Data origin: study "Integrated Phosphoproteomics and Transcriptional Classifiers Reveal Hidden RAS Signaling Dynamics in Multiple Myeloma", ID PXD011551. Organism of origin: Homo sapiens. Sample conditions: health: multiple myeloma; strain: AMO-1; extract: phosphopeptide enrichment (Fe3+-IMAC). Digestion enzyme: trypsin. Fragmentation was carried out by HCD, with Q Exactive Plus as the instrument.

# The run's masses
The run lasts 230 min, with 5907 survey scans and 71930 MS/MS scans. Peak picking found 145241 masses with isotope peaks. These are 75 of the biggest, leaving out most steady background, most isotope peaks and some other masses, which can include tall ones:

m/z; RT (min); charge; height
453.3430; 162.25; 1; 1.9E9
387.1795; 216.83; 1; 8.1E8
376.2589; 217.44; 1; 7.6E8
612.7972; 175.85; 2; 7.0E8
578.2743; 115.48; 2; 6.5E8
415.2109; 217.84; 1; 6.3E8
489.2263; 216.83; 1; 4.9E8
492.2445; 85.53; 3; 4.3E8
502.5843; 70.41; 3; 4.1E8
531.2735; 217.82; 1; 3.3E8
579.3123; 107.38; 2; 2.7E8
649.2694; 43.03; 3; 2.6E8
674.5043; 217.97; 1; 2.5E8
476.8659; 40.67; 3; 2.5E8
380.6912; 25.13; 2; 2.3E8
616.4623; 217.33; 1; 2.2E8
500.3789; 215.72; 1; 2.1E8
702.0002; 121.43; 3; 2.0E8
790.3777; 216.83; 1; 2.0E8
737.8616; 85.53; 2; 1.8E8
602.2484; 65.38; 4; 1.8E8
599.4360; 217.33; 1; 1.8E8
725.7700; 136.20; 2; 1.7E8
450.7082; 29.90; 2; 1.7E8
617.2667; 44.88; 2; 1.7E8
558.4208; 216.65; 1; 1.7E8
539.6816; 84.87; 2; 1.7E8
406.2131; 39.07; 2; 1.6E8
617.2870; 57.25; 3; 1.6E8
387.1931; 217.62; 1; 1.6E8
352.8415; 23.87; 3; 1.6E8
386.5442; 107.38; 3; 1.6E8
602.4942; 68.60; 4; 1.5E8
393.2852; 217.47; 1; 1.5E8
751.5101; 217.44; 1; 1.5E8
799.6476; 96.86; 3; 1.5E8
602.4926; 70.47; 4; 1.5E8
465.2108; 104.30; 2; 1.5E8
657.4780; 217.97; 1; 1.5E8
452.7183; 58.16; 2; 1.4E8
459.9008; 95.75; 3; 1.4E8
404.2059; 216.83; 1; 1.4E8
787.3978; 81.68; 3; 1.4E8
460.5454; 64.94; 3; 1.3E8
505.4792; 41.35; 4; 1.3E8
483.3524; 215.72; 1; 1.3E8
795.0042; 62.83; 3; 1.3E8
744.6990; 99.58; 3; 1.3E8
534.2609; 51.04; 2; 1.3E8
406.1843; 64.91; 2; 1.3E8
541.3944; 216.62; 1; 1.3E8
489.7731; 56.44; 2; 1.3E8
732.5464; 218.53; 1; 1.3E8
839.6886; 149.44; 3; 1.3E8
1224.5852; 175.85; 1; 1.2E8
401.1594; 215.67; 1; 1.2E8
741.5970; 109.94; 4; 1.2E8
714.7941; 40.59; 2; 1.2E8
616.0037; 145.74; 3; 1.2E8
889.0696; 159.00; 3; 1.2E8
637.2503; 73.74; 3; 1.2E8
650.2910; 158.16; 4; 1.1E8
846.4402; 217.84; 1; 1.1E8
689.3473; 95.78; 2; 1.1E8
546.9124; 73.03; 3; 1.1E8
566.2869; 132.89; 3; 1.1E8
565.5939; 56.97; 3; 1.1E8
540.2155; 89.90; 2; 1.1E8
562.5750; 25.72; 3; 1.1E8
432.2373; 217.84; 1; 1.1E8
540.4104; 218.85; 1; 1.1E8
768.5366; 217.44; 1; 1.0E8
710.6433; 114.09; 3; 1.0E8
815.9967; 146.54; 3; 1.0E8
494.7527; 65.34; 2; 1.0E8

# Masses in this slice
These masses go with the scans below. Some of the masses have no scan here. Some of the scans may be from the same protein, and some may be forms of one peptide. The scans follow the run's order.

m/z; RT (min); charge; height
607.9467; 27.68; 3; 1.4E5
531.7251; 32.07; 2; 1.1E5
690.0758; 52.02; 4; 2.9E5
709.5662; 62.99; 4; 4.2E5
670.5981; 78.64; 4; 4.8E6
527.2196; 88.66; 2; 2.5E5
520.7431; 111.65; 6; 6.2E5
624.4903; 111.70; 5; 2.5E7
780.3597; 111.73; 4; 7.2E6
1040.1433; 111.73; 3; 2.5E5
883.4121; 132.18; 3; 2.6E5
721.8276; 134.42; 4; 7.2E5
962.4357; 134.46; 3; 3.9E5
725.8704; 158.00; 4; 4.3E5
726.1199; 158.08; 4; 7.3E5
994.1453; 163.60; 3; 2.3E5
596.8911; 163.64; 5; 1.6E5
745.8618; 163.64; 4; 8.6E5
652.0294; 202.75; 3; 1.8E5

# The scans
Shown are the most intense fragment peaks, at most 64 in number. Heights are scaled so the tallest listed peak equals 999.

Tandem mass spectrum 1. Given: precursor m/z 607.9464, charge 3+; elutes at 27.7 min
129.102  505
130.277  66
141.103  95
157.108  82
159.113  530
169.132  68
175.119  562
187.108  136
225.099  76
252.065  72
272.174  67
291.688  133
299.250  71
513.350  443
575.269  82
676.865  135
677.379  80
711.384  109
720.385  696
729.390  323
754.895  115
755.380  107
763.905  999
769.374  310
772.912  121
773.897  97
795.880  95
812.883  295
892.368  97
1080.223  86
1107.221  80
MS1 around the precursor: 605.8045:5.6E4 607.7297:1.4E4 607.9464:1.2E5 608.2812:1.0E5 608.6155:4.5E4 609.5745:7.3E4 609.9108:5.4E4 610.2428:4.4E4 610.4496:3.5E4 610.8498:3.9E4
First choice: no peptide assigned

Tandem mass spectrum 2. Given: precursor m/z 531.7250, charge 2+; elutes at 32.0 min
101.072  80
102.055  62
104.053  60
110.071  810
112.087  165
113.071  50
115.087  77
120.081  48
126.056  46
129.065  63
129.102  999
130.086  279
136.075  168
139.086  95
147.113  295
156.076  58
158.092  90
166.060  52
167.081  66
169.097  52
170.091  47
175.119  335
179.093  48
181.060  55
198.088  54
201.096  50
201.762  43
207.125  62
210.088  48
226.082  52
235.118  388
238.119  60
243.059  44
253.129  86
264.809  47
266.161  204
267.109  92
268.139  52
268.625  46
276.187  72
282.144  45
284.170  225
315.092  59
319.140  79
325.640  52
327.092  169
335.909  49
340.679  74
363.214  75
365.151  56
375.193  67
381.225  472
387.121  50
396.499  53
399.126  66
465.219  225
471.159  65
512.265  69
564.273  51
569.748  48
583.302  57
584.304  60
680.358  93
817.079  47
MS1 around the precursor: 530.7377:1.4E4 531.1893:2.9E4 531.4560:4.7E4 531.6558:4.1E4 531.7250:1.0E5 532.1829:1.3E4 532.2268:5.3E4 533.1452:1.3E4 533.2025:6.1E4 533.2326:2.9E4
First choice: QSS(ph)PAMPHK [strong, 85%] or QS(ph)SPAMPHK [very weak, 10%]
From: TRAF2 and NCK-interacting protein kinase (TNIK, Q9UKE5)
Peak identities, taking the likeliest candidate: y1 at 147.113, y2 at 284.170, y3 at 381.225, y4 at 512.265, y5 at 583.302, y6 at 680.358, y6++ at 340.679, y1-H2O at 129.102, y1-NH3 at 130.086, y2-H2O at 266.161, y3-H2O at 363.214, y7-H3PO4++ at 375.193, b2-H2O at 198.088, a1 at 101.072, immonium M at 104.053, immonium H at 110.071

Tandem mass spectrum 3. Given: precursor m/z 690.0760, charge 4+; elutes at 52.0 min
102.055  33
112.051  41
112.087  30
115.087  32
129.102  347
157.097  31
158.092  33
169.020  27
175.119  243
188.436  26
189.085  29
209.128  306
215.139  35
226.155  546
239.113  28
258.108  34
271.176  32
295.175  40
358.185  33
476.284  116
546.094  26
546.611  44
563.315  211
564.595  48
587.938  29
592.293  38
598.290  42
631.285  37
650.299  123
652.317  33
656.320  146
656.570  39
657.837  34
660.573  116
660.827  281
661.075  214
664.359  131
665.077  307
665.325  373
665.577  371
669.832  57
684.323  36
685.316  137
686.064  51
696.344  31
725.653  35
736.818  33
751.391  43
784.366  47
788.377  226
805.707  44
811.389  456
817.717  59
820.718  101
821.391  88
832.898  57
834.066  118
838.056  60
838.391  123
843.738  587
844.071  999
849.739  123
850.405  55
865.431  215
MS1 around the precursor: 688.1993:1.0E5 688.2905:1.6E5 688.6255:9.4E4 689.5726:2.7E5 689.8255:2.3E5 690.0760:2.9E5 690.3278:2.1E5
First choice: KPSGGSSRGNSRPGT(ph)PSAEGGSTSSTLR selected as M+2 [very weak, 35%] or KPS(ph)GGSSRGNSRPGTPSAEGGSTSSTLR selected as M+2 [very weak, 15%] or KPSGGSSRGNSRPGTPS(ph)AEGGSTSSTLR selected as M+2 [very weak, 10%] or KPSGGSSRGNS(ph)RPGTPSAEGGSTSSTLR selected as M+2 [very weak, 10%]
From: General transcription factor IIF subunit 1 (GTF2F1, P35269), if the peptide is right
Peak identities, taking the likeliest candidate: y1 at 175.119, y4 at 476.284, y5 at 563.315, y6 at 664.359, y7 at 751.391, y9 at 865.431, b2 at 226.155, b3++ at 157.097, b18+++ at 587.938, y1-NH3 at 158.092, y2-NH3 at 271.176, b2-NH3 at 209.128, b3-H2O at 295.175, precursor-H3PO4++++ at 665.077, precursor-NH3++++ at 685.316, int(AEG) at 258.108, int(NSR) at 358.185, immonium E at 102.055, immonium R-NH3 at 112.087, precursor-H3PO4++++ 13C at 665.325, precursor-H3PO4++++ 13C2 at 665.577

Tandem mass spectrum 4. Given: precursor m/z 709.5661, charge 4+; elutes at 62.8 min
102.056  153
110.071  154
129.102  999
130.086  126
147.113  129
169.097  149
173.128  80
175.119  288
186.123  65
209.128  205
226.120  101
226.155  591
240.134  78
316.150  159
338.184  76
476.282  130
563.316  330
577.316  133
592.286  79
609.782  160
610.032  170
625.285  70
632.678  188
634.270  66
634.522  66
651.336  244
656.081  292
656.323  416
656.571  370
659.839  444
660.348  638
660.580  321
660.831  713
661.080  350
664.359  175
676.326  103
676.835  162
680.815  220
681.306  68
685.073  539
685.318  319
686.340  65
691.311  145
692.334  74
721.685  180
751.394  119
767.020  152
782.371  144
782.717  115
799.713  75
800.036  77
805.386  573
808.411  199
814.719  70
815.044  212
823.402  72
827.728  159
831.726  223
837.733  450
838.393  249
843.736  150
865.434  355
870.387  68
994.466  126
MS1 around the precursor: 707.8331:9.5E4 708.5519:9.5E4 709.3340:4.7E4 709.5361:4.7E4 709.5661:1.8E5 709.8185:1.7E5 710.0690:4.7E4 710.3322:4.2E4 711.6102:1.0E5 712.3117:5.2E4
First choice: KPS(ph)GGSSRGNSRPGT(ph)PSAEGGSTSSTLR [very weak, 15%] or KPSGGSS(ph)RGNSRPGT(ph)PSAEGGSTSSTLR [very weak, 10%] or KPSGGSSRGNSRPGT(ph)PS(ph)AEGGSTSSTLR [very weak, 10%] or KPSGGS(ph)SRGNSRPGT(ph)PSAEGGSTSSTLR [very weak, 10%]
From: General transcription factor IIF subunit 1 (GTF2F1, P35269), if the peptide is right
Peak identities, taking the likeliest candidate: y1 at 175.119, y4 at 476.282, y5 at 563.316, y6 at 664.359, y7 at 751.394, y8 at 808.411, y9 at 865.434, y10 at 994.466, y25+++ at 815.044, b2 at 226.155, y3-H2O++ at 186.123, b2-NH3 at 209.128, precursor-H3PO4++++ at 685.073, immonium E at 102.056, precursor-H3PO4++++ 13C at 685.318

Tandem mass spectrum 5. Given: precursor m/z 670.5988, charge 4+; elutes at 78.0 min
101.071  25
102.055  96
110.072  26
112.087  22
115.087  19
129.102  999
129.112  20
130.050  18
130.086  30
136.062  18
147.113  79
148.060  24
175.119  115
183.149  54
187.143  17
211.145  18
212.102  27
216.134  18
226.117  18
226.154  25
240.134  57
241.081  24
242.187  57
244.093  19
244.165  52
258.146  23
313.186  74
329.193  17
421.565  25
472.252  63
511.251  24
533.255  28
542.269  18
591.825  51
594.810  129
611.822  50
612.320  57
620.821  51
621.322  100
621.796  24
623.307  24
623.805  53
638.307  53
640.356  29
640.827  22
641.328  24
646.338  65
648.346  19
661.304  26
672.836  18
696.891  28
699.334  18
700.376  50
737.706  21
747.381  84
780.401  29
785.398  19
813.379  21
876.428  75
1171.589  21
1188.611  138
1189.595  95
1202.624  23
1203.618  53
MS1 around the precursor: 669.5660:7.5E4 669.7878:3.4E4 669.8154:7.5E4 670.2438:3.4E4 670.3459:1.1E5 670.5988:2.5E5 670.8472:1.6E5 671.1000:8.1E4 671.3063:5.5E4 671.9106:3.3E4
First choice: unassigned

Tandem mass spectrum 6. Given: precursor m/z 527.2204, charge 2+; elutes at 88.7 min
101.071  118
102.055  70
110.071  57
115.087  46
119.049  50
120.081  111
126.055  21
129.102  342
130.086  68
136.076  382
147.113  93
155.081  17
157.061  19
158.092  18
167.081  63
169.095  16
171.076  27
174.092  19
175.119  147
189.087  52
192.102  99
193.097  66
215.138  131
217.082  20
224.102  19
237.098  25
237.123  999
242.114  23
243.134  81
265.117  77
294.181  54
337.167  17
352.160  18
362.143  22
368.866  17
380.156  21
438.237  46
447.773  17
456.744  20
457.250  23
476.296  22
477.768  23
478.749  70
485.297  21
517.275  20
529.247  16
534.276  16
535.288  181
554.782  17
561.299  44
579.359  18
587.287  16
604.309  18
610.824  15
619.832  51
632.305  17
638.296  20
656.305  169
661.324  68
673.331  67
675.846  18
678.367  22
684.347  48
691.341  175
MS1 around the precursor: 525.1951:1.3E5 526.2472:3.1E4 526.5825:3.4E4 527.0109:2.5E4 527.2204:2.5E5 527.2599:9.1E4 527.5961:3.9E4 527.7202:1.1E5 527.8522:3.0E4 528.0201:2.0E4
First choice: TYSS(ph)PGSFK [weak, 60%] or TYS(ph)SPGSFK [very weak, 35%]
From: Zinc finger CCHC domain-containing protein 7 (ZCCHC7, Q8N3Z6)
Peak identities, taking the likeliest candidate: y1 at 147.113, y2 at 294.181, y4 at 438.237, y5 at 535.288, b2 at 265.117, y1-H2O at 129.102, y1-NH3 at 130.086, y5-H2O at 517.275, y6-H3PO4 at 604.309, y7-H3PO4 at 691.341, a2 at 237.123, int(PG) at 155.081, int(PGS-H2O) at 224.102, int(PGS) at 242.114, immonium F at 120.081, immonium Y at 136.076

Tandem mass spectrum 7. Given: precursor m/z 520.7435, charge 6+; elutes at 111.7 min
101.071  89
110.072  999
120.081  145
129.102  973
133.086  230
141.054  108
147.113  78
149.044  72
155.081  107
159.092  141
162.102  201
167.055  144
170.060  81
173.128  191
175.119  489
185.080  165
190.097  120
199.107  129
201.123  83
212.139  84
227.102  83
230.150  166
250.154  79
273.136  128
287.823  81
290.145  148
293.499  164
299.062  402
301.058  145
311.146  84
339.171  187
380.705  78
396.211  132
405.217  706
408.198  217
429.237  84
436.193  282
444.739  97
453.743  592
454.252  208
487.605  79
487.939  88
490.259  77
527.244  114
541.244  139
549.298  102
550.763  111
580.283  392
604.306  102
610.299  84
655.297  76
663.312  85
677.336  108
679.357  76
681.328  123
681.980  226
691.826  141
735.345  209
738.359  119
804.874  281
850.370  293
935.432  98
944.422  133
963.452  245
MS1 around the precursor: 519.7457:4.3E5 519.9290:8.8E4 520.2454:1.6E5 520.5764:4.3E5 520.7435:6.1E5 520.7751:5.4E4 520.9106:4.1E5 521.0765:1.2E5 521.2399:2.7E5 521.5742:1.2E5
First choice: KTPEGRAS(ph)PAPGSGHPEGPGAHLDMNSLDR selected as M+1 [strong, 95%]
From: Mitochondrial import receptor subunit TOM70 (TOMM70, O94826)
Peak identities: y1 at 175.119, y2 at 290.145, y4 at 490.259, y5 at 604.306, y6 at 735.345, y7 at 850.370, y8 at 963.452, y9++ at 550.763, y12++ at 663.312, y13++ at 691.826, y15++ at 804.874, y20+++ at 681.980, b2 at 230.150, b2-H2O at 212.139, b8-H3PO4++ at 405.217, b9-H3PO4++ at 453.743, int(PG) at 155.081, int(SL-CO) at 173.128, int(TP) at 199.107, int(SL) at 201.123, int(PE) at 227.102, int(PGSGH) at 436.193, immonium H at 110.072

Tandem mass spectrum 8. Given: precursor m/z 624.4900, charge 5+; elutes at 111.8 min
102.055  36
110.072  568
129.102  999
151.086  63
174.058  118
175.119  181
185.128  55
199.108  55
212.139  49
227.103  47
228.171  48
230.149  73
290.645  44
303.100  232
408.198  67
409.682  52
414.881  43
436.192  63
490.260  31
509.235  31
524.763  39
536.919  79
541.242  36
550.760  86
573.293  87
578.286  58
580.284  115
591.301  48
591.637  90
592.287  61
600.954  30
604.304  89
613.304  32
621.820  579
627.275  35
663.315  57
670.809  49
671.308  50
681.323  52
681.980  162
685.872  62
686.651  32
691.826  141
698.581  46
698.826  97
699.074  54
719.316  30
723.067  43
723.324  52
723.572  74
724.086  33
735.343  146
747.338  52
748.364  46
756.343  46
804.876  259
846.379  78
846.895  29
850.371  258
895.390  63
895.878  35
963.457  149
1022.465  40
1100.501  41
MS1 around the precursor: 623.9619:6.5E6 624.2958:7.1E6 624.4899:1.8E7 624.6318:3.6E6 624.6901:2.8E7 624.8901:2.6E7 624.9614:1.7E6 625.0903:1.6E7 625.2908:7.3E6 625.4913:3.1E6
First choice: KTPEGRAS(ph)PAPGSGHPEGPGAHLDMNSLDR [strong, 85%]
From: Mitochondrial import receptor subunit TOM70 (TOMM70, O94826)
Peak identities: y1 at 175.119, y4 at 490.260, y5 at 604.304, y6 at 735.343, y7 at 850.371, y8 at 963.457, y9++ at 550.760, y12++ at 663.315, y13++ at 691.826, y14++ at 756.343, y15++ at 804.876, y15+++ at 536.919, y20++ at 1022.465, y20+++ at 681.980, b2 at 230.149, b2-H2O at 212.139, int(PGSGH) at 436.192, int(PEGPGA) at 509.235, immonium E at 102.055, immonium H at 110.072

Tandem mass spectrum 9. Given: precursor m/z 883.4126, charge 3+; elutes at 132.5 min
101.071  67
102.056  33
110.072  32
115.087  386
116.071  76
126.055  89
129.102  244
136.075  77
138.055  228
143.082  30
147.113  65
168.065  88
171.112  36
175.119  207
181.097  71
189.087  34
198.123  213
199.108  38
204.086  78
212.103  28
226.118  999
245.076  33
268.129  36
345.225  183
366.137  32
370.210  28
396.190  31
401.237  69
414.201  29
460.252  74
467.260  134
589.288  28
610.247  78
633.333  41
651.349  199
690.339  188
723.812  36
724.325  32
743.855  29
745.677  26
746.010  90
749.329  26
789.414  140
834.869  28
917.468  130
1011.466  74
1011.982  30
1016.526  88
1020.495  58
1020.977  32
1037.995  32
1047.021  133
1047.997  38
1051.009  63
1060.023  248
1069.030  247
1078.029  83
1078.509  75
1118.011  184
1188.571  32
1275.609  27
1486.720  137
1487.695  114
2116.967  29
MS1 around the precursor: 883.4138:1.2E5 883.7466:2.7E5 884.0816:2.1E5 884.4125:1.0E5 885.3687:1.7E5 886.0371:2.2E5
First choice: STPQPPSGKTT(ph)PNSGDVQVTEDAVR [weak, 60%] or STPQPPS(ph)GKTTPNSGDVQVTEDAVR [very weak, 25%] or STPQPPSGKT(ph)TPNSGDVQVTEDAVR [very weak, 10%]
From: General transcription factor IIF subunit 1 (GTF2F1, P35269)
Peak identities, taking the likeliest candidate: y1 at 175.119, y3 at 345.225, y4 at 460.252, y5 at 589.288, y6 at 690.339, y7 at 789.414, y8 at 917.468, y9 at 1016.526, y11 at 1188.571, y12 at 1275.609, y14 at 1486.720, y14++ at 743.855, y19++ at 1020.977, y21++ at 1118.011, b2 at 189.087, b4 at 414.201, y20-H3PO4++ at 1020.495, y21-H3PO4++ at 1069.030, b3-H2O at 268.129, b4-H2O at 396.190, int(PSGK) at 370.210, int(PPSGK) at 467.260, immonium Q at 101.071, immonium E at 102.056

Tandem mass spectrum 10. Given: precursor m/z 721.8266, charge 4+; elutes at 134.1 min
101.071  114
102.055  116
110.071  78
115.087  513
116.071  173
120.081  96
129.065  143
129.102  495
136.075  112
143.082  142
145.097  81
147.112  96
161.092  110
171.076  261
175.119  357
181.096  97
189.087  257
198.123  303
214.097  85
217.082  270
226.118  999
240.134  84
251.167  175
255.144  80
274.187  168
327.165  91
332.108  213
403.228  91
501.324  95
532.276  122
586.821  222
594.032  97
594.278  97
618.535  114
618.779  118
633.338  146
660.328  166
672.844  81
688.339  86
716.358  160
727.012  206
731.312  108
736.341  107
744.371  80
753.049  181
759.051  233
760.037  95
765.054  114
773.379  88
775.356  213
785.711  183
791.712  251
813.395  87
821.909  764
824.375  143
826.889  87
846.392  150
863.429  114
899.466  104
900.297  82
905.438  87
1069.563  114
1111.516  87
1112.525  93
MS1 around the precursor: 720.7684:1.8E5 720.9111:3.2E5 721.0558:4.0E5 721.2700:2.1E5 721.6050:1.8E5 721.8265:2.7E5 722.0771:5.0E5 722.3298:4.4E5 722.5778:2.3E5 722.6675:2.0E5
First choice: STPQPPS(ph)GKTT(ph)PNSGDVQVTEDAVRR [weak, 50%] or STPQPPSGKT(ph)T(ph)PNSGDVQVTEDAVRR [very weak, 15%] or ST(ph)PQPPSGKTT(ph)PNSGDVQVTEDAVRR [very weak, 15%] or S(ph)TPQPPSGKTT(ph)PNSGDVQVTEDAVRR [very weak, 5%]
From: General transcription factor IIF subunit 1 (GTF2F1, P35269)
Peak identities, taking the likeliest candidate: y1 at 175.119, y4 at 501.324, y4++ at 251.167, y10++ at 586.821, y12++ at 672.844, y13++ at 716.358, y14++ at 773.379, y15++ at 821.909, y22+++ at 824.375, b2 at 189.087, y15-NH3++ at 813.395, y16-H3PO4++ at 863.429, b2-H2O at 171.076, a2 at 161.092, int(TPQ) at 327.165, immonium Q at 101.071, immonium E at 102.055

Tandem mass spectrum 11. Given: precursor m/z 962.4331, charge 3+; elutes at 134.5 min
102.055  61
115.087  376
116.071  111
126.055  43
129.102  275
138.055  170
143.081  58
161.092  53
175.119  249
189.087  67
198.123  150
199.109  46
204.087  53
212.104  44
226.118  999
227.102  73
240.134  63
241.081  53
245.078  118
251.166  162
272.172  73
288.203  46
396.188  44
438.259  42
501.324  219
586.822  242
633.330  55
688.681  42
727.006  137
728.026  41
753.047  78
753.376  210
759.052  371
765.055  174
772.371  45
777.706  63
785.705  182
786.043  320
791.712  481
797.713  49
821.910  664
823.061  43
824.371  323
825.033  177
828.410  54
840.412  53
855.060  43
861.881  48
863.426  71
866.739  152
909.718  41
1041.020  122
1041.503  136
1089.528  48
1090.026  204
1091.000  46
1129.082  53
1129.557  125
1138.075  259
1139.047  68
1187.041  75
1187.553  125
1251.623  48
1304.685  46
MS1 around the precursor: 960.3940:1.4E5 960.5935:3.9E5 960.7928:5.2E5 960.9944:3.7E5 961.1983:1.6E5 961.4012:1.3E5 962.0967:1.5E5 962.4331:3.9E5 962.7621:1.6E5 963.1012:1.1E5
First choice: STPQPPS(ph)GKTT(ph)PNSGDVQVTEDAVRR selected as M+1 [weak, 45%] or STPQPPSGKT(ph)T(ph)PNSGDVQVTEDAVRR selected as M+1 [very weak, 20%] or ST(ph)PQPPSGKTT(ph)PNSGDVQVTEDAVRR selected as M+1 [very weak, 10%] or S(ph)TPQPPSGKTT(ph)PNSGDVQVTEDAVRR selected as M+1 [very weak, 5%]
From: General transcription factor IIF subunit 1 (GTF2F1, P35269)
Peak identities, taking the likeliest candidate: y1 at 175.119, y4 at 501.324, y4++ at 251.166, y10++ at 586.822, y15++ at 821.910, b2 at 189.087, y16-H3PO4++ at 863.426, b4-H2O at 396.188, a2 at 161.092, immonium E at 102.055

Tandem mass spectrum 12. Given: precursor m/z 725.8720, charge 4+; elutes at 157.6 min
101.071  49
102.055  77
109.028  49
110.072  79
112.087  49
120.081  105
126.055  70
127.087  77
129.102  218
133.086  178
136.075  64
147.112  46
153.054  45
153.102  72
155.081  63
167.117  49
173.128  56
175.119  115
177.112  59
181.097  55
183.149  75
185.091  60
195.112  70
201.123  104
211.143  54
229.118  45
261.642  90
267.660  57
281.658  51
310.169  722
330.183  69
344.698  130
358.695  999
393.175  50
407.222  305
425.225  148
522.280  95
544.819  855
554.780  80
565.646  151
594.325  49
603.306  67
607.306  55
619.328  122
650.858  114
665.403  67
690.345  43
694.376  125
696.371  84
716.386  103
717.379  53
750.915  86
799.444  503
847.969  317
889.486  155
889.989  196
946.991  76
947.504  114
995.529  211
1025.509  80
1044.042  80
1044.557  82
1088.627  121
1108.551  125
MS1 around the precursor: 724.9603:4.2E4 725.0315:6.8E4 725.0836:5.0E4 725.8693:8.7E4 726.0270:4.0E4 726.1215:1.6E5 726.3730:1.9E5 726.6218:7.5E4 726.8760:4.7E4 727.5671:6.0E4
First choice: GPGGRPPPPPDT(ph)PPLSPDGPARLPAPGPR [very strong, 99%]
From: Krueppel-like factor 2 (KLF2, Q9Y5W3)
Peak identities: y1 at 175.119, y11 at 1088.627, y11++ at 544.819, y13++ at 650.858, y14++ at 694.376, y15++ at 750.915, y16++ at 799.444, y17++ at 847.969, y17+++ at 565.646, b2 at 155.081, b5 at 425.225, b6 at 522.280, b6++ at 261.642, b7 at 619.328, b7++ at 310.169, b8 at 716.386, b8++ at 358.695, b9++ at 407.222, b11 at 1025.509, y18-H3PO4++ at 889.486, y19-H3PO4++ at 946.991, y20-H3PO4++ at 995.529, y21-H3PO4++ at 1044.042, b12-H3PO4 at 1108.551, b12-H3PO4++ at 554.780, b13-H3PO4++ at 603.306, a2 at 127.087, int(PP-CO) at 167.117, int(LS-CO) at 173.128, int(PL-CO) at 183.149, int(SP) at 185.091, int(PP) at 195.112, int(LS) at 201.123, int(PL) at 211.143, int(PPLSPD) at 607.306, immonium R-NH3 at 112.087, y18-H3PO4++ 13C at 889.989

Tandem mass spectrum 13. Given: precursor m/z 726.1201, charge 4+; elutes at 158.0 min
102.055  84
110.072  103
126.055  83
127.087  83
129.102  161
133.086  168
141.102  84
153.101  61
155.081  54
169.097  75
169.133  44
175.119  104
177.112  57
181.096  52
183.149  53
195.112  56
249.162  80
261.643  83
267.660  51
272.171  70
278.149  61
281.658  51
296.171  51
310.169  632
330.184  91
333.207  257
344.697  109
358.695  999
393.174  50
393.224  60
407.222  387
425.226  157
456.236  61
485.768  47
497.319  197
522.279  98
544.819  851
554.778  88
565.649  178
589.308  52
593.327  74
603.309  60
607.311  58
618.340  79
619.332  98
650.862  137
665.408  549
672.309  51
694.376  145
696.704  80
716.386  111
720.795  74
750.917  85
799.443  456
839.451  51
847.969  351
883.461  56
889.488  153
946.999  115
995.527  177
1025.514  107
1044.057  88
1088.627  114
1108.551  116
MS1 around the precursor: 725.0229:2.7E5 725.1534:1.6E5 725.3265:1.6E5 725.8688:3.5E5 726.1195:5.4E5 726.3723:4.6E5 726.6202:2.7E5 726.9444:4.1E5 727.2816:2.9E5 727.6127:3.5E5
First choice: GPGGRPPPPPDT(ph)PPLSPDGPARLPAPGPR selected as M+1 [very strong, 99%]
From: Krueppel-like factor 2 (KLF2, Q9Y5W3)
Peak identities: y1 at 175.119, y2 at 272.171, y11 at 1088.627, y11++ at 544.819, y13++ at 650.862, y14++ at 694.376, y15++ at 750.917, y16++ at 799.443, y17++ at 847.969, y17+++ at 565.649, b2 at 155.081, b5 at 425.226, b6 at 522.279, b6++ at 261.643, b7 at 619.332, b7++ at 310.169, b8 at 716.386, b8++ at 358.695, b9++ at 407.222, b11 at 1025.514, y12-H2O++ at 593.327, y17-NH3++ at 839.451, y18-H3PO4++ at 889.488, y19-H3PO4++ at 946.999, y20-H3PO4++ at 995.527, y21-H3PO4++ at 1044.057, b12-H3PO4 at 1108.551, b12-H3PO4++ at 554.778, b13-H3PO4++ at 603.309, a2 at 127.087, int(PA-CO) at 141.102, int(PA) at 169.097, int(PP) at 195.112, int(PPLSPD) at 607.311

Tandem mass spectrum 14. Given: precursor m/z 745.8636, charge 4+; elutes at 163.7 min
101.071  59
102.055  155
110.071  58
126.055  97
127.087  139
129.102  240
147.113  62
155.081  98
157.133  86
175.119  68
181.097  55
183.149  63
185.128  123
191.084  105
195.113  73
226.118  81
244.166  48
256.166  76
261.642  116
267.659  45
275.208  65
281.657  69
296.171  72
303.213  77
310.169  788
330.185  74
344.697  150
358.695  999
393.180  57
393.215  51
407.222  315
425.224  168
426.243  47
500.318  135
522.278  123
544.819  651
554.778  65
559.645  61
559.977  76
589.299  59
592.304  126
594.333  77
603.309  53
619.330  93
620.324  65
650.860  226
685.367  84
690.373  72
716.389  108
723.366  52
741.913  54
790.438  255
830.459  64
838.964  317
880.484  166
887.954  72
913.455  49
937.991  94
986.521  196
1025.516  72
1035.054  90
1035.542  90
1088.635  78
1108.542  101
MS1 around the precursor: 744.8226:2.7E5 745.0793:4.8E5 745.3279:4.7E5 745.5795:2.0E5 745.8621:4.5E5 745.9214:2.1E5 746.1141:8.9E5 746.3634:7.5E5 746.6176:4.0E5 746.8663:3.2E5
Against scan 12, the neutral mass is about 79.97 Da heavier. The peaks in common include that scan's b8, b8++, b9++, b11, y1, y11, y11++ and y13++. Moved by the same mass, divided by the ion's charge: that scan's y17++ to 887.954, y17+++ to 592.304.
First choice: GPGGRPPPPPDT(ph)PPLS(ph)PDGPARLPAPGPR [very strong, 99%]
From: Krueppel-like factor 2 (KLF2, Q9Y5W3)
Peak identities: y1 at 175.119, y4 at 426.243, y6 at 594.333, y11 at 1088.635, y11++ at 544.819, y13++ at 650.860, y17++ at 887.954, y17+++ at 592.304, b2 at 155.081, b5 at 425.224, b6 at 522.278, b6++ at 261.642, b7 at 619.330, b7++ at 310.169, b8 at 716.389, b8++ at 358.695, b9++ at 407.222, b11 at 1025.516, y14-H3PO4++ at 685.367, y15-H3PO4++ at 741.913, y16-H3PO4++ at 790.438, y17-H3PO4++ at 838.964, b12-H3PO4 at 1108.542, b12-H3PO4++ at 554.778, b13-H3PO4++ at 603.309, a2 at 127.087, int(PP) at 195.113, int(GPA) at 226.118

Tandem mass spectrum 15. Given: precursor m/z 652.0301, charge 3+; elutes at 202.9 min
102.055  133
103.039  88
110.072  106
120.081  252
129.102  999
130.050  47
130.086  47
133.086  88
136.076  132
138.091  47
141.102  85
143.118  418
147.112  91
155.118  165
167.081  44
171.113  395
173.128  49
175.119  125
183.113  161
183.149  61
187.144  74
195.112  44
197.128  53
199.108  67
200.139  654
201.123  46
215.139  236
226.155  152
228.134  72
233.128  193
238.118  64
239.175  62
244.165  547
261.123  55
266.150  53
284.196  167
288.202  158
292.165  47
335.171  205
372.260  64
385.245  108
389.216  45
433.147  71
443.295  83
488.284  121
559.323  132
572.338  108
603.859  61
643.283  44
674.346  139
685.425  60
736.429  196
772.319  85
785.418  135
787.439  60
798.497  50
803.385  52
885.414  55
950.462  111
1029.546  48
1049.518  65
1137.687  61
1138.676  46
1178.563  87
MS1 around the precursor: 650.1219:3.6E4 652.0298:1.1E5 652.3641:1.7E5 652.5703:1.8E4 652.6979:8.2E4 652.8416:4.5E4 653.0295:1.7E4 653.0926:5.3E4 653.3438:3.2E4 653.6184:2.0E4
First choice: GLLTPPAS(ph)PLELLEAKPK [very strong, 99%]
From: Krueppel-like factor 2 (KLF2, Q9Y5W3)
Peak identities: y1 at 147.112, y2 at 244.165, y3 at 372.260, y4 at 443.295, y5 at 572.338, y6 at 685.425, y10 at 1137.687, y14++ at 785.418, b2 at 171.113, b3 at 284.196, b4 at 385.245, y1-H2O at 129.102, y1-NH3 at 130.086, y2-H2O at 226.155, y11-H3PO4++ at 603.859, y14-H3PO4++ at 736.429, a2 at 143.118, int(PPA) at 266.150, int(PPAS(ph)) at 433.147, int(PPAS(ph)PL) at 643.283, immonium E at 102.055
Probable second peptide in the scan: NLPYKVTQDELKEVFEDAAEIR, 4+, precursor 652.59. Ions: y1 at 175.119, b2 at 228.134, y2 at 288.202, y4 at 488.284, y6 at 674.346, y7 at 803.385, y8 at 950.462, y9 at 1049.518, y10 at 1178.563

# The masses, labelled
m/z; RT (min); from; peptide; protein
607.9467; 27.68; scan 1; no label; -
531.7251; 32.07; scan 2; QSS(ph)PAMPHK (site uncertain); TNIK
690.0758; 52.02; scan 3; KPSGGSSRGNSRPGT(ph)PSAEGGSTSSTLR selected as M+2 (only a guess); GTF2F1, if the peptide is right
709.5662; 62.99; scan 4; KPS(ph)GGSSRGNSRPGT(ph)PSAEGGSTSSTLR (only a guess); GTF2F1, if the peptide is right
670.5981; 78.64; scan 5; no label; -
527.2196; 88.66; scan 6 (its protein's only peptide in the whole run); TYSS(ph)PGSFK (site uncertain); ZCCHC7 (rests on one peptide)
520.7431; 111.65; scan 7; KTPEGRAS(ph)PAPGSGHPEGPGAHLDMNSLDR selected as M+1; TOMM70
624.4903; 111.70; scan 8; KTPEGRAS(ph)PAPGSGHPEGPGAHLDMNSLDR; TOMM70
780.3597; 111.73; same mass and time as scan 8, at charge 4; KTPEGRAS(ph)PAPGSGHPEGPGAHLDMNSLDR; TOMM70
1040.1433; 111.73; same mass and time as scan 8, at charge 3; KTPEGRAS(ph)PAPGSGHPEGPGAHLDMNSLDR; TOMM70
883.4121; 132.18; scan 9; STPQPPSGKTT(ph)PNSGDVQVTEDAVR (site uncertain); GTF2F1
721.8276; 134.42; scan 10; STPQPPS(ph)GKTT(ph)PNSGDVQVTEDAVRR (site uncertain); GTF2F1
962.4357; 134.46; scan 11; STPQPPS(ph)GKTT(ph)PNSGDVQVTEDAVRR selected as M+1 (site uncertain); GTF2F1
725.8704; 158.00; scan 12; GPGGRPPPPPDT(ph)PPLSPDGPARLPAPGPR; KLF2
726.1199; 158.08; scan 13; GPGGRPPPPPDT(ph)PPLSPDGPARLPAPGPR selected as M+1; KLF2
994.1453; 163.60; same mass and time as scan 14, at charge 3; GPGGRPPPPPDT(ph)PPLS(ph)PDGPARLPAPGPR; KLF2
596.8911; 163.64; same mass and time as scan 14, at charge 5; GPGGRPPPPPDT(ph)PPLS(ph)PDGPARLPAPGPR; KLF2
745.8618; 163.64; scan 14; GPGGRPPPPPDT(ph)PPLS(ph)PDGPARLPAPGPR; KLF2
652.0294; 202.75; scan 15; GLLTPPAS(ph)PLELLEAKPK; KLF2

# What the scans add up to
- Scans 9, 10 and 11: 2 peptides of General transcription factor IIF subunit 1 (GTF2F1, P35269). These scans cover residues 436-461 of its 517 residues. Scans 3 and 4 may belong here too.
- Scans 12, 13, 14 and 15: 2 peptides of Krueppel-like factor 2 (KLF2, Q9Y5W3). These scans cover residues 162-190 and 241-258 of its 355 residues.